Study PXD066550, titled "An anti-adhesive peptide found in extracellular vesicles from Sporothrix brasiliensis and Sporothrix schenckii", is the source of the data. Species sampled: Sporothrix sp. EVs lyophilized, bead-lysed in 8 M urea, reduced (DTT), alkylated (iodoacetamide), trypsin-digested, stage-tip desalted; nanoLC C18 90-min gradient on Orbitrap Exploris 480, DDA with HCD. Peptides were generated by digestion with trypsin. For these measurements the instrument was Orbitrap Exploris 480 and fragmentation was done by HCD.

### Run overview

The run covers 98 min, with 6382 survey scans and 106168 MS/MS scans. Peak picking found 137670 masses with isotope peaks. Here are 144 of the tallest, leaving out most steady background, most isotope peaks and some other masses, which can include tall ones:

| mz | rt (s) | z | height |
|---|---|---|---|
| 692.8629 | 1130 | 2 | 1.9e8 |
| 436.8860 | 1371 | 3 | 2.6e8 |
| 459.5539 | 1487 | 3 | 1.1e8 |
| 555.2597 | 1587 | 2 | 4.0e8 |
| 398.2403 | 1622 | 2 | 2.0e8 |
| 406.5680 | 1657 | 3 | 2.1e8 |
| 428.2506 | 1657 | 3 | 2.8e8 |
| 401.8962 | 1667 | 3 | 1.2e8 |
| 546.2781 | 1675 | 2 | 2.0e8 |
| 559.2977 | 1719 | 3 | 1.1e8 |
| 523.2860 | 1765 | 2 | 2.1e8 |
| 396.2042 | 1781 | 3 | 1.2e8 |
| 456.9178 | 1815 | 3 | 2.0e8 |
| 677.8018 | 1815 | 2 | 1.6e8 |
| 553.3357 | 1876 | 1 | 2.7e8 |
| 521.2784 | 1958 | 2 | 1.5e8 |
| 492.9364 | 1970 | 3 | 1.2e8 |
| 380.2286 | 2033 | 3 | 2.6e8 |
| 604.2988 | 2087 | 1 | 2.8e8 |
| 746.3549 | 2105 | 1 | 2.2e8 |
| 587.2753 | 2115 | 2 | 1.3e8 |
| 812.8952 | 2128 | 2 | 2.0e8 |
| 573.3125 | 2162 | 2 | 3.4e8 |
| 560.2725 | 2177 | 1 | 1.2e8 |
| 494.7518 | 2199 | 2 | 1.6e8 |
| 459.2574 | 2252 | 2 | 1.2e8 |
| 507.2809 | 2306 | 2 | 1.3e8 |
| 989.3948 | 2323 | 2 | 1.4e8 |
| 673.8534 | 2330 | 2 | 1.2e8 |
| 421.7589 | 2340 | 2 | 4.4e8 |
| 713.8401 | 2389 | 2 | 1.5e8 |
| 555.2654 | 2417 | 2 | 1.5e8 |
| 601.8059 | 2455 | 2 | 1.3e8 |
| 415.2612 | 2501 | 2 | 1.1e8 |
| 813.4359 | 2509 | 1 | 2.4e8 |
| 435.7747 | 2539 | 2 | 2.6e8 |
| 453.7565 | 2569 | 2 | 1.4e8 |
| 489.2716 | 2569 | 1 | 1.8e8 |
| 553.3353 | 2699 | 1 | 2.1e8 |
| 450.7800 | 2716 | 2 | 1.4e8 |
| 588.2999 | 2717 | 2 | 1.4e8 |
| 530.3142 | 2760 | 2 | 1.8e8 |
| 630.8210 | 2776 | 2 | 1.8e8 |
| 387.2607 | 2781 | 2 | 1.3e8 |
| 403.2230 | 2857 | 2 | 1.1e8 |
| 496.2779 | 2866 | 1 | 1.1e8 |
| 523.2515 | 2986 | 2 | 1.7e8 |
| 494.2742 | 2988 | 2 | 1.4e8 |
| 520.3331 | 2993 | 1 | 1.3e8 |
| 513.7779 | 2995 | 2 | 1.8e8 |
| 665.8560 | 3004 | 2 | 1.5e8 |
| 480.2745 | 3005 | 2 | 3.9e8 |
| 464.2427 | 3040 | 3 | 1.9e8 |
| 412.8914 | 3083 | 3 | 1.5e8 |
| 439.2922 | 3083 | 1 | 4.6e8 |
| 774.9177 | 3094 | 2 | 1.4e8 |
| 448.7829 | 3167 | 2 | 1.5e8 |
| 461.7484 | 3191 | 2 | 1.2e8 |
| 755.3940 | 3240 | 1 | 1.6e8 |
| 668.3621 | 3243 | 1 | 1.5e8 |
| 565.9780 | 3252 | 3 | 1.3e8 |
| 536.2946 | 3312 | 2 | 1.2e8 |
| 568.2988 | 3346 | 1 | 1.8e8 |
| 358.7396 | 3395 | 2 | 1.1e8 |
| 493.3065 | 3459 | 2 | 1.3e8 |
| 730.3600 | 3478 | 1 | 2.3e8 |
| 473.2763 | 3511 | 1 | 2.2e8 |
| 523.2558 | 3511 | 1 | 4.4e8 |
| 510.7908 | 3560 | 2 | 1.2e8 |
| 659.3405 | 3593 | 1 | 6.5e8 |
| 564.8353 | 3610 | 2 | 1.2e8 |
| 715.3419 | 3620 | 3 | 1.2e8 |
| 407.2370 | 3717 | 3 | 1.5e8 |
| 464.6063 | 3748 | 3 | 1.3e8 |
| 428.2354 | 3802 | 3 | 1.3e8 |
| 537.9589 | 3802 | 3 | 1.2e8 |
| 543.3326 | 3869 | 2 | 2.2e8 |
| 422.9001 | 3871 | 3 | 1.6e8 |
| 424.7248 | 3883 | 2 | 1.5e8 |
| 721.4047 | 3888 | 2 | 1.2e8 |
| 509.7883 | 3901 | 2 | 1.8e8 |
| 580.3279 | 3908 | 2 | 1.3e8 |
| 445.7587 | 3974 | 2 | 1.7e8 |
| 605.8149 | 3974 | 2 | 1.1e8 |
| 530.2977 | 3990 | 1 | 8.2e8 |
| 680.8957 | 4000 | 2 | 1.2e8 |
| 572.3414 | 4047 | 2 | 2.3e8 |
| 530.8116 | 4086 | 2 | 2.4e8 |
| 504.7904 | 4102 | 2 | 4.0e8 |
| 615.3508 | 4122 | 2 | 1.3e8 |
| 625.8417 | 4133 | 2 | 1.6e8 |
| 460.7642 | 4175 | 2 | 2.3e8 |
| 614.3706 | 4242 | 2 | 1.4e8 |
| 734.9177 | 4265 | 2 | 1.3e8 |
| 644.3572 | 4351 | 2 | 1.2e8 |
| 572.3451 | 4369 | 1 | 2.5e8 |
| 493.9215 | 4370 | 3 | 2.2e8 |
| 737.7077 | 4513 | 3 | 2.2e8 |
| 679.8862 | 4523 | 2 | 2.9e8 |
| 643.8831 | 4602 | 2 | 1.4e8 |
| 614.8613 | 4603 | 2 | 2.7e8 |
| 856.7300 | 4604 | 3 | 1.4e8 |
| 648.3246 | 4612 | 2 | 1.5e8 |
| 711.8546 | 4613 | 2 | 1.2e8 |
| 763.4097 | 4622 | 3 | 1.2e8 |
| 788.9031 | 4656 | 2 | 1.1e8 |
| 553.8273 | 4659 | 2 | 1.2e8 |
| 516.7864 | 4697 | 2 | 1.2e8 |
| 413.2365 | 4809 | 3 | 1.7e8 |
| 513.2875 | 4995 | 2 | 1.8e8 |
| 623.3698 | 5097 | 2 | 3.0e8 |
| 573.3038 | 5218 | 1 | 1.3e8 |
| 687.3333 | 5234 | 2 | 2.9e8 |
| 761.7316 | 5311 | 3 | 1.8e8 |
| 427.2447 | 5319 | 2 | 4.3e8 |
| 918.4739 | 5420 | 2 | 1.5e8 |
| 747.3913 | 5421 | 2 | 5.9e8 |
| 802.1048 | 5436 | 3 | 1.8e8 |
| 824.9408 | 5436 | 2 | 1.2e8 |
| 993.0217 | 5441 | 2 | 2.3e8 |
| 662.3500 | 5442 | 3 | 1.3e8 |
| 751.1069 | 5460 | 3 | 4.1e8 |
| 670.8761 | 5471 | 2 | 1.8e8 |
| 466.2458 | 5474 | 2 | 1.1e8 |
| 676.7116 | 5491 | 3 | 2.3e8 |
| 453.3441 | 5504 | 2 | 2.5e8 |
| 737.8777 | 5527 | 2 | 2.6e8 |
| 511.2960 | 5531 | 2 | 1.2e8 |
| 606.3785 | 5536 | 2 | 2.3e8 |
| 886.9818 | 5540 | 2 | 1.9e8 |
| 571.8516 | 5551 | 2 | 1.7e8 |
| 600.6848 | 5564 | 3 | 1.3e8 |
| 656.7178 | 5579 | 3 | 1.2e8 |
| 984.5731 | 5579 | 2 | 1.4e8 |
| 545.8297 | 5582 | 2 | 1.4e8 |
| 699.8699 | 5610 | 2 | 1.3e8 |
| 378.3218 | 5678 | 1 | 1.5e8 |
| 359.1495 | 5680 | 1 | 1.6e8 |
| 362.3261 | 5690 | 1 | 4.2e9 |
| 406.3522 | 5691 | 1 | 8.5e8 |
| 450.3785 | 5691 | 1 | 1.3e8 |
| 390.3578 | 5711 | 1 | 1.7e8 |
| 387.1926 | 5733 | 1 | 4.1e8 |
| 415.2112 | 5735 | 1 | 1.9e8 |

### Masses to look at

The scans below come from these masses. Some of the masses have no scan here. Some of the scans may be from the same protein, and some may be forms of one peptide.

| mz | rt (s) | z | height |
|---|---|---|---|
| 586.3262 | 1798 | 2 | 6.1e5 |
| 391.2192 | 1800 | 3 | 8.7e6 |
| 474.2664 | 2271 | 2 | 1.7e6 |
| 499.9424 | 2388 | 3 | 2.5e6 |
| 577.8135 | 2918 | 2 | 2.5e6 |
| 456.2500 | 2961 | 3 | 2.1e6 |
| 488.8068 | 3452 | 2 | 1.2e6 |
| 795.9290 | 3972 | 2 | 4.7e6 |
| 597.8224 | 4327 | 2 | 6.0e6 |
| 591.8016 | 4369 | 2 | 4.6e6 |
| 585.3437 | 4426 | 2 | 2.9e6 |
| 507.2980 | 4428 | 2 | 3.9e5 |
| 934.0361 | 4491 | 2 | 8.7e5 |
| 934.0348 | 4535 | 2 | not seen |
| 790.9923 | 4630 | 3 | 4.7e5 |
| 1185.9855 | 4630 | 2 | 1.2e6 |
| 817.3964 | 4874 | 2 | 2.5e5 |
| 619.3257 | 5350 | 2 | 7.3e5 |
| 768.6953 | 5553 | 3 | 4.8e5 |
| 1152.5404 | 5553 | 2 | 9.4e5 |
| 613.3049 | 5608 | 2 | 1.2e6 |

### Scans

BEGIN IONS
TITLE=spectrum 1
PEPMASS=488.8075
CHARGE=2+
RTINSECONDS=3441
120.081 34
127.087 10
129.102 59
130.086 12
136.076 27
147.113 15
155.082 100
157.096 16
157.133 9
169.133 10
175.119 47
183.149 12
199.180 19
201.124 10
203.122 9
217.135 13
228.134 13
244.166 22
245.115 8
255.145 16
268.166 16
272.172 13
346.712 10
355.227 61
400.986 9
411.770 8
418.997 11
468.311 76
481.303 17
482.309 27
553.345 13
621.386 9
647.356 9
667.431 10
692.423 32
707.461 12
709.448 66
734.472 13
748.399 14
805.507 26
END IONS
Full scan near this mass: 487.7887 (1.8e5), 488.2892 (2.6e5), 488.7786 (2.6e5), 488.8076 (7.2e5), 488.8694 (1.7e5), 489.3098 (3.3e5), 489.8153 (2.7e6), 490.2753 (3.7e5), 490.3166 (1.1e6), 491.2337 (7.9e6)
Ion assignments: 175.119 y1 +R; 272.172 y2 +P; 709.448 y6; 355.227 y6(2+); 411.770 y7(2+) +I; 155.082 b2 +PG; 268.166 b3 +I; 255.145 y2-17; 692.423 y6-17; 346.712 y6-17(2+); 805.507 y7-17; 127.087 a2
Top hit: PGIPALRPR
Confidence: 0.95
Could also be: none

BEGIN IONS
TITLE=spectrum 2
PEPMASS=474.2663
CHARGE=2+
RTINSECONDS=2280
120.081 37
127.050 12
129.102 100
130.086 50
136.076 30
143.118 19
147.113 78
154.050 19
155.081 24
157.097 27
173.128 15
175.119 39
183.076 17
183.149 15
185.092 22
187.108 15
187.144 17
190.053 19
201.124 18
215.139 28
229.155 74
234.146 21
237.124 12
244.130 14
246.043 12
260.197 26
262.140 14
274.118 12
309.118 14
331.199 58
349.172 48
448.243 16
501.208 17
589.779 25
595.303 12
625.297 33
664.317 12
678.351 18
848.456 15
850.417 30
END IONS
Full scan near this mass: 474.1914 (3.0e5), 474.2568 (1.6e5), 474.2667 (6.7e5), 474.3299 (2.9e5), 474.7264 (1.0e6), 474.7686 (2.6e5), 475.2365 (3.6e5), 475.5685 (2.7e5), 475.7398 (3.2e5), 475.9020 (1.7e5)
Ion assignments: 147.113 y1 +K; 234.146 y2 +S; 331.199 y3 +P; 678.351 y6 +M[Oxidation]SI; 848.456 y8 +GL; 157.097 b2 +VG; 130.086 y1-17; 129.102 a2
Top hit: VGLM[Oxidation]SIPSK
Confidence: 0.99
Could also be: none

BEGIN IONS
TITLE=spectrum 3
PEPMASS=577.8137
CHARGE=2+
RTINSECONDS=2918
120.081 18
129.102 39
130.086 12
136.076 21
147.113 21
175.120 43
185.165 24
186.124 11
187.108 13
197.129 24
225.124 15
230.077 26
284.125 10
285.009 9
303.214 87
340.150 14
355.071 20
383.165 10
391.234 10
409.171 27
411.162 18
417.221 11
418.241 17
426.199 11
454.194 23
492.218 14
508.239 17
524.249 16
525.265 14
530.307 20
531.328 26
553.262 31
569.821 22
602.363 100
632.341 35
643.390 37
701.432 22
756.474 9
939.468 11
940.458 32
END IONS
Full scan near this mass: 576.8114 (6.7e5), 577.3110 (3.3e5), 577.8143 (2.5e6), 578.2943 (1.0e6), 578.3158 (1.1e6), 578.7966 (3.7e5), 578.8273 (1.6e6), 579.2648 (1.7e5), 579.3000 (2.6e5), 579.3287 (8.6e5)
Ion assignments: 175.120 y1 +R; 303.214 y2 +K; 418.241 y3 +D; 531.328 y4 +L; 602.363 y5 +A; 701.432 y6 +V; 225.124 b2 +[Gln->pyro-Glu]-QL; 340.150 b3 +D; 454.194 b4 +N; 553.262 b5 +V; 197.129 a2; 426.199 a4; 525.265 a5; 230.077 internal DN
Top hit: [Gln->pyro-Glu]-QLDNVALDKR
Confidence: 0.99
Could also be: none

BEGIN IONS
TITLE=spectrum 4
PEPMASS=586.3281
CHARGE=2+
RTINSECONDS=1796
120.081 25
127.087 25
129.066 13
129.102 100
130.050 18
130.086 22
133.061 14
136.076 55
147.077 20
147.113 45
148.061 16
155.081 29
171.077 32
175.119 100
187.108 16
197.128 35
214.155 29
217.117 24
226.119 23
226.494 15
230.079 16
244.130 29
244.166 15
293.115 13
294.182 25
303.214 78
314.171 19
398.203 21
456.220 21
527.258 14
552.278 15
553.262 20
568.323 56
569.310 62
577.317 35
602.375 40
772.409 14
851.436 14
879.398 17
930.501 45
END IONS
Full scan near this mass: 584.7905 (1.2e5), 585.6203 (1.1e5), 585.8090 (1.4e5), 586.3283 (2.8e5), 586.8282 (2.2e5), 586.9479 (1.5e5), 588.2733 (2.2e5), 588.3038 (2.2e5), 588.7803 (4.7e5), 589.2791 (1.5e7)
Ion assignments: 175.119 y1 +R; 303.214 y2 +K; 930.501 y8; 552.278 b5-18; 553.262 b5-17; 851.436 b8-18; 214.155 a2; 577.317 precursor-18(2+)
Top hit: QLDNVALDKR
Confidence: 0.90
Could also be: none

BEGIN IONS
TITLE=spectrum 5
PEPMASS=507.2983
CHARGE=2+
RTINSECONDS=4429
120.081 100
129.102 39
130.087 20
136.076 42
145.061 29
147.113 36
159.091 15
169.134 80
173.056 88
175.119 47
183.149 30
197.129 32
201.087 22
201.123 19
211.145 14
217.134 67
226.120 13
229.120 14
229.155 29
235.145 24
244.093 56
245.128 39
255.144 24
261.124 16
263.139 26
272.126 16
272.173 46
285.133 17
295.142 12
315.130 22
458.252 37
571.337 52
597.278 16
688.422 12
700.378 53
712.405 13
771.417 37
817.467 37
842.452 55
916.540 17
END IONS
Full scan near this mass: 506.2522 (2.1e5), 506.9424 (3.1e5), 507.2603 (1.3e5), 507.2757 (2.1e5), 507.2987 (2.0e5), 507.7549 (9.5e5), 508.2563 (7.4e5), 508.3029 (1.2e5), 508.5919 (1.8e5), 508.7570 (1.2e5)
Ion assignments: 147.113 y1 +K; 688.422 y6; 817.467 y7 +E; 916.540 y8 +V; 197.129 b2 +PV; 129.102 y1-18; 130.087 y1-17; 571.337 y5-18; 169.134 a2
Top hit: PVEVLDTIK
Confidence: 0.99
Could also be: none

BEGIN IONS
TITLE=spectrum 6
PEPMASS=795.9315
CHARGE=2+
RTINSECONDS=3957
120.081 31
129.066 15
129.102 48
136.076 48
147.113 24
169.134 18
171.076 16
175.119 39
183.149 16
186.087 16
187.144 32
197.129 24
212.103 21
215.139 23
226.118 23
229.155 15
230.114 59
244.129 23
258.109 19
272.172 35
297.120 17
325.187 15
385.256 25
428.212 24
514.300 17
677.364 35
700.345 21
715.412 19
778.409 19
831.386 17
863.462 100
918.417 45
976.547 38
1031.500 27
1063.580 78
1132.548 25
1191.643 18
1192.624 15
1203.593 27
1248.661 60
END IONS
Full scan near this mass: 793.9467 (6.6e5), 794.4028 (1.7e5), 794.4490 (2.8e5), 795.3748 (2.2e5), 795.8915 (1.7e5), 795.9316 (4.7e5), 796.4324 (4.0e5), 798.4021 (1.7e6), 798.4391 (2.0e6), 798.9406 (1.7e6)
Ion assignments: 175.119 y1 +R; 272.172 y2 +P; 385.256 y3 +L; 514.300 y4 +E; 677.364 y5 +Y; 863.462 y7 +SV; 976.547 y8 +I; 1063.580 y9 +S; 1191.643 y10 +Q; 1248.661 y11 +G; 215.139 b2 +LT; 197.129 b2-18; 325.187 b3-18; 187.144 a2; 186.087 internal QG; 212.103 internal TQ-18; 230.114 internal TQ; 136.076 immonium Y
Top hit: LTQGQSISVYELPR
Confidence: 0.99
Could also be: none
Likely co-fragmented peptide: DGAGSATLSMAYAGYR, charge 2, m/z 795.87; its peaks: 700.345 y6; 831.386 y7; 918.417 y8; 1031.500 y9; 1132.548 y10; 1203.593 y11

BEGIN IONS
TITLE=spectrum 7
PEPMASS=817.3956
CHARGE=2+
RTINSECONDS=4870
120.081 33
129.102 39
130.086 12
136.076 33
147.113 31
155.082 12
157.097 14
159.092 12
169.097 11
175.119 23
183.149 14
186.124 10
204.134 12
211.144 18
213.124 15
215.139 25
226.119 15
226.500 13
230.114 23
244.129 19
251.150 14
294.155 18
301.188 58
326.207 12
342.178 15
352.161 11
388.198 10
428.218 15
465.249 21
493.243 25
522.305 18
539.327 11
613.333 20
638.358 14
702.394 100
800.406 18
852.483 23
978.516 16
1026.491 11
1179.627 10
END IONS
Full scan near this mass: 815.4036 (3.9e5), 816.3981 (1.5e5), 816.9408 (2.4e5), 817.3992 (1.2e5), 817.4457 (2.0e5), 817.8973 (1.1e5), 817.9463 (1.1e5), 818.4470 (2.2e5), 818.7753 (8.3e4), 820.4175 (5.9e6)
Ion assignments: 147.113 y1 +K; 1026.491 y9; 157.097 b1 +[Carbamyl]-L; 294.155 b2 +H; 130.086 y1-17; 129.102 a1; 136.076 immonium Y; 159.092 immonium W
Top hit: [Carbamyl]-LHWQSEGAYLC[Carbamidomethyl]VK
Confidence: 0.40
Could also be: none

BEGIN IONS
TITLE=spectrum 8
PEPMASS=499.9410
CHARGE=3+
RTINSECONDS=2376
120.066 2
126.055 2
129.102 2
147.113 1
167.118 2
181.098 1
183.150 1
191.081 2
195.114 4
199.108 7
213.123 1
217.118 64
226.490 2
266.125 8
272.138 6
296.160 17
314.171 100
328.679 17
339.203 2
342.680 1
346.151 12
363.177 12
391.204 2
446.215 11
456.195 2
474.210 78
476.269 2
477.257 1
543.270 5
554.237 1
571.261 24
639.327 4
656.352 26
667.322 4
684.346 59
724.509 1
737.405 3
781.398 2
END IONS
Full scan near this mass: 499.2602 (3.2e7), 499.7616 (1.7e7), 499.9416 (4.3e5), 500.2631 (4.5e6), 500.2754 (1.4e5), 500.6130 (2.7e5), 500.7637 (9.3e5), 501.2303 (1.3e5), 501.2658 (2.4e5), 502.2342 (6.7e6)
Ion assignments: no ion series assigned
Top hit: none found

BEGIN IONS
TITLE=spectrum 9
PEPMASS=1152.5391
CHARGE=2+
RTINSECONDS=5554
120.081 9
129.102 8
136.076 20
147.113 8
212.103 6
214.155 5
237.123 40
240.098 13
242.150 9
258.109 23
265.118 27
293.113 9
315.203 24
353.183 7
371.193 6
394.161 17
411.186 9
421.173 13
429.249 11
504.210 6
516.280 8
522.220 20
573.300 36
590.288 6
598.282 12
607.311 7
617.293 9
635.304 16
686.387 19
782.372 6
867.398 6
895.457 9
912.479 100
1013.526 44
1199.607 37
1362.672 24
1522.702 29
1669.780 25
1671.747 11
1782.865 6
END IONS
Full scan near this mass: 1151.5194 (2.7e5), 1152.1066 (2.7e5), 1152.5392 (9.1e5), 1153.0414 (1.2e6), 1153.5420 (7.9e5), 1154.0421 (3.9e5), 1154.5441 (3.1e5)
Ion assignments: 147.113 y1 +K; 315.203 y3 +PA; 429.249 y4 +N; 516.280 y5 +S; 573.300 y6 +G; 686.387 y7 +I; 912.479 y9 +PE; 1013.526 y10 +T; 1199.607 y11 +W; 1362.672 y12 +Y; 1522.702 y13 +C[Carbamidomethyl]; 1669.780 y14 +F; 1782.865 y15 +L; 265.118 b2 +TY; 394.161 b3 +E; 522.220 b4 +Q; 635.304 b5 +L; 782.372 b6 +F; 129.102 y1-18; 895.457 y9-17; 504.210 b4-18; 617.293 b5-18; 237.123 a2; 607.311 a5; 212.103 internal NP; 214.155 internal QL-28; 240.098 internal EQ-18; 242.150 internal QL; 258.109 internal EQ; 293.113 internal YE; 353.183 internal EQL-18; 371.193 internal EQL; 421.173 internal YEQ; 598.282 internal PEIGSN; 120.081 immonium F; 136.076 immonium Y
Top hit: TYEQLFC[Carbamidomethyl]YWTPEIGSNPAK
Confidence: 0.99
Could also be: none

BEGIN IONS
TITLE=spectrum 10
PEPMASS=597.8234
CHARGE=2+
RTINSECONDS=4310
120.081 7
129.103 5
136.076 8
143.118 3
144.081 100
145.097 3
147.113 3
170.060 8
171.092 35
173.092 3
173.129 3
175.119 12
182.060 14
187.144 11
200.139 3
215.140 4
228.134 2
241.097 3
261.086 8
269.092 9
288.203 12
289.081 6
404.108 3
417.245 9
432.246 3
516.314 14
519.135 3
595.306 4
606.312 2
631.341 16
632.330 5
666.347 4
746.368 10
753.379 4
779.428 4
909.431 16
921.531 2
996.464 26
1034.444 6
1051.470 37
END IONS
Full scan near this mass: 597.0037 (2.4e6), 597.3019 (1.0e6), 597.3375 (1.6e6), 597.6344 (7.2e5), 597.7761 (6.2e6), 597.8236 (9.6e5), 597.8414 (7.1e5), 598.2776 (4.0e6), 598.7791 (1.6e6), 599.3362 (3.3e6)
Ion assignments: 147.113 y1 +K; 606.312 y6; 753.379 y7 +F; 215.140 b2 +TL; 129.103 y1-18; 200.139 y2-18; 187.144 a2; 120.081 immonium F
Top hit: TLNLFSVSDAK
Confidence: 0.90
Could also be: none

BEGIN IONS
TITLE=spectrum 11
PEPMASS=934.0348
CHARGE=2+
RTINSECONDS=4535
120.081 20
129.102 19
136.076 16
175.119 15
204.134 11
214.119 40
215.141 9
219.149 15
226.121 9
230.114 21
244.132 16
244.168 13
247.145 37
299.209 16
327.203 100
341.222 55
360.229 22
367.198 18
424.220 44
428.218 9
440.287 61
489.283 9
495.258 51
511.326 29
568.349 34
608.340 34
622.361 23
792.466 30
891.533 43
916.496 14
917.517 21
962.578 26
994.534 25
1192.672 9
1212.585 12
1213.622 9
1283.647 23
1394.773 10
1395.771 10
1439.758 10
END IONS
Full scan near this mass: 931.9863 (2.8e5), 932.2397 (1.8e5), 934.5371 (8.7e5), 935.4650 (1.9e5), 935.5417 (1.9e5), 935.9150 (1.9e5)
Ion assignments: no ion series assigned
Top hit: unidentified

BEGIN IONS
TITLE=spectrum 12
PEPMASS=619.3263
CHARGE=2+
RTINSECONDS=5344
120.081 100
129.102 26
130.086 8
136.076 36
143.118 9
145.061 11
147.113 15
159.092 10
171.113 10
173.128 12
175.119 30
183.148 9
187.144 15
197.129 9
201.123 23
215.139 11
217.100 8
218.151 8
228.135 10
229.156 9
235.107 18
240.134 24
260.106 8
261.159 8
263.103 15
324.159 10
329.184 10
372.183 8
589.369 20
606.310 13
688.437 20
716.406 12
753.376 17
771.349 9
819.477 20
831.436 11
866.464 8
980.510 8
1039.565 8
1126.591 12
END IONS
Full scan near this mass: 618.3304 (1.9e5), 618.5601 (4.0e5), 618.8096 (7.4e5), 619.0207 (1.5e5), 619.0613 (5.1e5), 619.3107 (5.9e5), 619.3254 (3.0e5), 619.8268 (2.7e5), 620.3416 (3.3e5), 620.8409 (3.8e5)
Compared with scan 10, the neutral mass is about 43.01 Da heavier. The peaks in common include scan 10's y1, y6 and y7.
Ion assignments: 147.113 y1 +K; 218.151 y2 +A; 606.310 y6; 753.376 y7 +F; 866.464 y8 +L; 980.510 y9 +N; 145.061 b1 +[Carbamyl]-T; 372.183 b3 +LN; 129.102 y1-18; 130.086 y1-17; 201.123 y2-17; 240.134 b2-18; 120.081 immonium F
Top hit: [Carbamyl]-TLNLFSVSDAK
Confidence: 0.90
Could also be: none

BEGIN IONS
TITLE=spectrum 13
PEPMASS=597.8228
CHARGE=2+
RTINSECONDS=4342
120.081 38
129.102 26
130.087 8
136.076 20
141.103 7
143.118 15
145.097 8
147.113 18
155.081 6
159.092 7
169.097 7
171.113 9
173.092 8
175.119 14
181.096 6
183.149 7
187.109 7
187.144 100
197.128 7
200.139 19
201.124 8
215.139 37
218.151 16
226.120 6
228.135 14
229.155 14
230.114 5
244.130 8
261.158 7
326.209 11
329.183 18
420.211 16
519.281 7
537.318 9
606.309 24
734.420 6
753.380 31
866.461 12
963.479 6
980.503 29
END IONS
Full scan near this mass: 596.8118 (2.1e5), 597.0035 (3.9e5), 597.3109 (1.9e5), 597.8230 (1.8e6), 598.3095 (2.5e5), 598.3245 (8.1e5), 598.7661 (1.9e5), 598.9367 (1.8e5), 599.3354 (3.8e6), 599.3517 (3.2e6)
The same precursor as scan 10. Recurring here: scan 10's b2, y1, y6 and y7.
Ion assignments: 147.113 y1 +K; 218.151 y2 +A; 420.211 y4 +SD; 519.281 y5 +V; 606.309 y6 +S; 753.380 y7 +F; 866.461 y8 +L; 980.503 y9 +N; 215.139 b2 +TL; 329.183 b3 +N; 129.102 y1-18; 130.087 y1-17; 200.139 y2-18; 201.124 y2-17; 963.479 y9-17; 197.128 b2-18; 187.144 a2; 169.097 internal SV-18; 187.109 internal SV; 228.135 internal LN; 261.158 internal LF; 120.081 immonium F
Top hit: TLNLFSVSDAK
Confidence: 0.99
Could also be: none

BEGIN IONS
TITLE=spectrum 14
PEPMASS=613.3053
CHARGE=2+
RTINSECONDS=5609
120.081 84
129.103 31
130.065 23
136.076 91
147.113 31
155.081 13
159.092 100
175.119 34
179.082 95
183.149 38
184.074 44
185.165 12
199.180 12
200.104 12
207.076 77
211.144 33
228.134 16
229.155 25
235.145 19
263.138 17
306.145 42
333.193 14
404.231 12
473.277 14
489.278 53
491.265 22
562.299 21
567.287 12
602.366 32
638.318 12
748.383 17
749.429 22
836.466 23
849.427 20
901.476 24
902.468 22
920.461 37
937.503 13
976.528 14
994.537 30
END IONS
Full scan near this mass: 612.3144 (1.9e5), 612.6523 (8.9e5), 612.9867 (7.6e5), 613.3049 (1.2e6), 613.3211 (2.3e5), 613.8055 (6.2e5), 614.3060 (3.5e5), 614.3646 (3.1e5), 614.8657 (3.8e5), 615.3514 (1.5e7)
Ion assignments: 147.113 y1 +K; 333.193 y2 +W; 404.231 y3 +A; 491.265 y4 +S; 562.299 y5 +A; 748.383 y6 +W; 849.427 y7 +T; 920.461 y8 +A; 207.076 b1 +[Carbamyl]-Y; 306.145 b2 +V; 129.103 y1-18; 179.082 a1; 136.076 immonium Y; 159.092 immonium W
Top hit: [Carbamyl]-YVATWASAWK
Confidence: 0.85
Could also be: none

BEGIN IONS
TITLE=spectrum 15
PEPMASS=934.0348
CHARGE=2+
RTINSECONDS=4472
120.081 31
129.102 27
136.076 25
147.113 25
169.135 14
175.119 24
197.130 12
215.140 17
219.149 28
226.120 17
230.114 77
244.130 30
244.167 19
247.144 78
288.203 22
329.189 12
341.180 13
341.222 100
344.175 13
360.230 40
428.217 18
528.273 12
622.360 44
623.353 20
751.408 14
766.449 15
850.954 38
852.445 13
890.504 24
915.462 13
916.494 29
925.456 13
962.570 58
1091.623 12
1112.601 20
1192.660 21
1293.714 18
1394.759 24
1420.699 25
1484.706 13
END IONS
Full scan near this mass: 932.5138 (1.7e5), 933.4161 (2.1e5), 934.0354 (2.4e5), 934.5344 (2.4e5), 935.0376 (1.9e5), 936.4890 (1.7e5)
Ion assignments: no ion series assigned
Top hit: unknown

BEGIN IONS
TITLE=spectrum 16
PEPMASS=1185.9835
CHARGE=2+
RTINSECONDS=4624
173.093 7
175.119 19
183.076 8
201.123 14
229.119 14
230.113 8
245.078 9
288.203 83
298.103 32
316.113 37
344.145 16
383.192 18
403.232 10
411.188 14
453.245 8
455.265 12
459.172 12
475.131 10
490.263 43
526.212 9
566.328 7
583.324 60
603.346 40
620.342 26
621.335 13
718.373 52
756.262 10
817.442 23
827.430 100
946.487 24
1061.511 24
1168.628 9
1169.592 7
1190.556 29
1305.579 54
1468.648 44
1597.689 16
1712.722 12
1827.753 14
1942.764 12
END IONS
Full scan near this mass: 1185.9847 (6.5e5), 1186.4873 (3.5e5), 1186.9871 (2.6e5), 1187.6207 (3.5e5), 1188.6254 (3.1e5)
Ion assignments: 175.119 y1 +R; 288.203 y2 +L; 403.232 y3 +D; 490.263 y4 +S; 603.346 y5 +I; 718.373 y6 +D; 817.442 y7 +V; 946.487 y8 +E; 1061.511 y9 +D; 1190.556 y10 +E; 1305.579 y11 +D; 1468.648 y12 +Y; 1597.689 y13 +E; 1712.722 y14 +D; 1827.753 y15 +D; 1942.764 y16 +D; 316.113 b3 +EAD; 183.076 b2-18; 298.103 b3-18; 411.188 b4-18; 526.212 b5-18; 756.262 b7-18; 173.093 a2; 201.123 internal IS; 229.119 internal DL; 245.078 internal DE; 344.145 internal DLD; 459.172 internal DLDD; 475.131 internal DDDE
Top hit: EADLDDDEYDEDEVDISDLR
Confidence: 0.99
Could also be: none

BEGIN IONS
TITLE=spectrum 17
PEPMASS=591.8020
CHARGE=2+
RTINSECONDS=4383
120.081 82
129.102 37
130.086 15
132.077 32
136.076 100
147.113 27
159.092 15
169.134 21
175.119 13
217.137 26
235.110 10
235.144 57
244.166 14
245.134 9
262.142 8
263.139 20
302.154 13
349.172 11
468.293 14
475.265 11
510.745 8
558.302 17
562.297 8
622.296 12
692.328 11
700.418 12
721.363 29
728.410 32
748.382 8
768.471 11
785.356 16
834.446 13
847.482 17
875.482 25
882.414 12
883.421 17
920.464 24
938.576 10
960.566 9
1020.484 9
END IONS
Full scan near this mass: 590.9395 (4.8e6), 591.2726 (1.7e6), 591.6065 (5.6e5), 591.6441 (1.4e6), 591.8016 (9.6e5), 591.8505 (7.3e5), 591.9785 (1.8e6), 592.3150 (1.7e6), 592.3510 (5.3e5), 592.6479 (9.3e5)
Relative to scan 14, this peptide measures about 43.01 Da lighter. The peaks in common include that scan's y1, y5, y6 and y8. Shifted by that mass: scan 14's b2 to 263.139.
Ion assignments: 147.113 y1 +K; 562.297 y5; 748.382 y6 +W; 920.464 y8 +AT; 263.139 b2 +YV; 129.102 y1-18; 130.086 y1-17; 235.144 a2; 136.076 immonium Y; 159.092 immonium W
Top hit: YVATWASAWK
Confidence: 0.99
Could also be: none

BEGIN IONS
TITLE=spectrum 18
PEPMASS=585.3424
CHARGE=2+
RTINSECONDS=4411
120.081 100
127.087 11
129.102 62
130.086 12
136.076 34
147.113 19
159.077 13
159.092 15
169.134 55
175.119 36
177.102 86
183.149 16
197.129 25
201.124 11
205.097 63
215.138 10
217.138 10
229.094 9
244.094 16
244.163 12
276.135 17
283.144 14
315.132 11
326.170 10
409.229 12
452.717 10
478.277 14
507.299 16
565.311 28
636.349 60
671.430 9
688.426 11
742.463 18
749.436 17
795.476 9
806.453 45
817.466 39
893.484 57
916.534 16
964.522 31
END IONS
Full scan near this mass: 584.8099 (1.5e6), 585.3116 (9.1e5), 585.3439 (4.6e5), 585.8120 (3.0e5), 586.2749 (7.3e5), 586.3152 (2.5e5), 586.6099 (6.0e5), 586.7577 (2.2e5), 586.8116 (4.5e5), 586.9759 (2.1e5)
Compared with scan 5, the neutral mass is about 156.09 Da heavier. The peaks in common include that scan's y1, y6, y7 and y8.
Ion assignments: 147.113 y1 +K; 688.426 y6; 817.466 y7 +E; 916.534 y8 +V; 507.299 y9(2+) +P; 130.086 y1-17; 129.102 a2
Top hit: GVPVEVLDTIK
Confidence: 0.99
Could also be: none

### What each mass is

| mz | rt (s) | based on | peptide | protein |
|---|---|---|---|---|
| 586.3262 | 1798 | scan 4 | QLDNVALDKR | PRT1 |
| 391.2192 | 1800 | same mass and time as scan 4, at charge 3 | QLDNVALDKR | PRT1 |
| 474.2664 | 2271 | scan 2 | VGLM[Oxidation]SIPSK | PRT1 |
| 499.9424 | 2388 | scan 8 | not assigned | - |
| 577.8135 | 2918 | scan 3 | [Gln->pyro-Glu]-QLDNVALDKR | PRT1 |
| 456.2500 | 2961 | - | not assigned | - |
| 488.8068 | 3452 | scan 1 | PGIPALRPR | RPL34B |
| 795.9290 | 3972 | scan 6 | LTQGQSISVYELPR | PRT1 |
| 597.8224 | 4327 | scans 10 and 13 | TLNLFSVSDAK | PRT1 |
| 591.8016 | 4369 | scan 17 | YVATWASAWK | PRT1 |
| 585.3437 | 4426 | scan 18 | GVPVEVLDTIK | PRT1 |
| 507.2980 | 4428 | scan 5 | PVEVLDTIK | PRT1 |
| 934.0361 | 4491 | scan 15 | not assigned | - |
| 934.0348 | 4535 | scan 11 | not assigned | - |
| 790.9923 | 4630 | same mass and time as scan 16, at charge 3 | EADLDDDEYDEDEVDISDLR | PRT1 |
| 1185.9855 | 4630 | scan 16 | EADLDDDEYDEDEVDISDLR | PRT1 |
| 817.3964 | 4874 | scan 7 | [Carbamyl]-LHWQSEGAYLC[Carbamidomethyl]VK (only a guess) | PRT1, if the peptide is right |
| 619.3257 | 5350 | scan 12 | [Carbamyl]-TLNLFSVSDAK | PRT1 |
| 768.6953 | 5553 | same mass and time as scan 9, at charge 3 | TYEQLFC[Carbamidomethyl]YWTPEIGSNPAK | PRT1 |
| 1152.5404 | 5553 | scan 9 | TYEQLFC[Carbamidomethyl]YWTPEIGSNPAK | PRT1 |
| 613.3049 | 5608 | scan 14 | [Carbamyl]-YVATWASAWK | PRT1 |

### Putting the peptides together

- Scans 2, 3, 4, 5, 6, 9, 10, 12, 13, 14, 16, 17 and 18: 9 peptides of Eukaryotic translation initiation factor 3 subunit B (PRT1, A0ABP0CDH6, Sporothrix eucalyptigena). These scans cover residues 10-29, 109-118, 334-347, 378-405, 410-420, 457-467 and 598-607 of its 752 residues. Scan 7 may belong here too.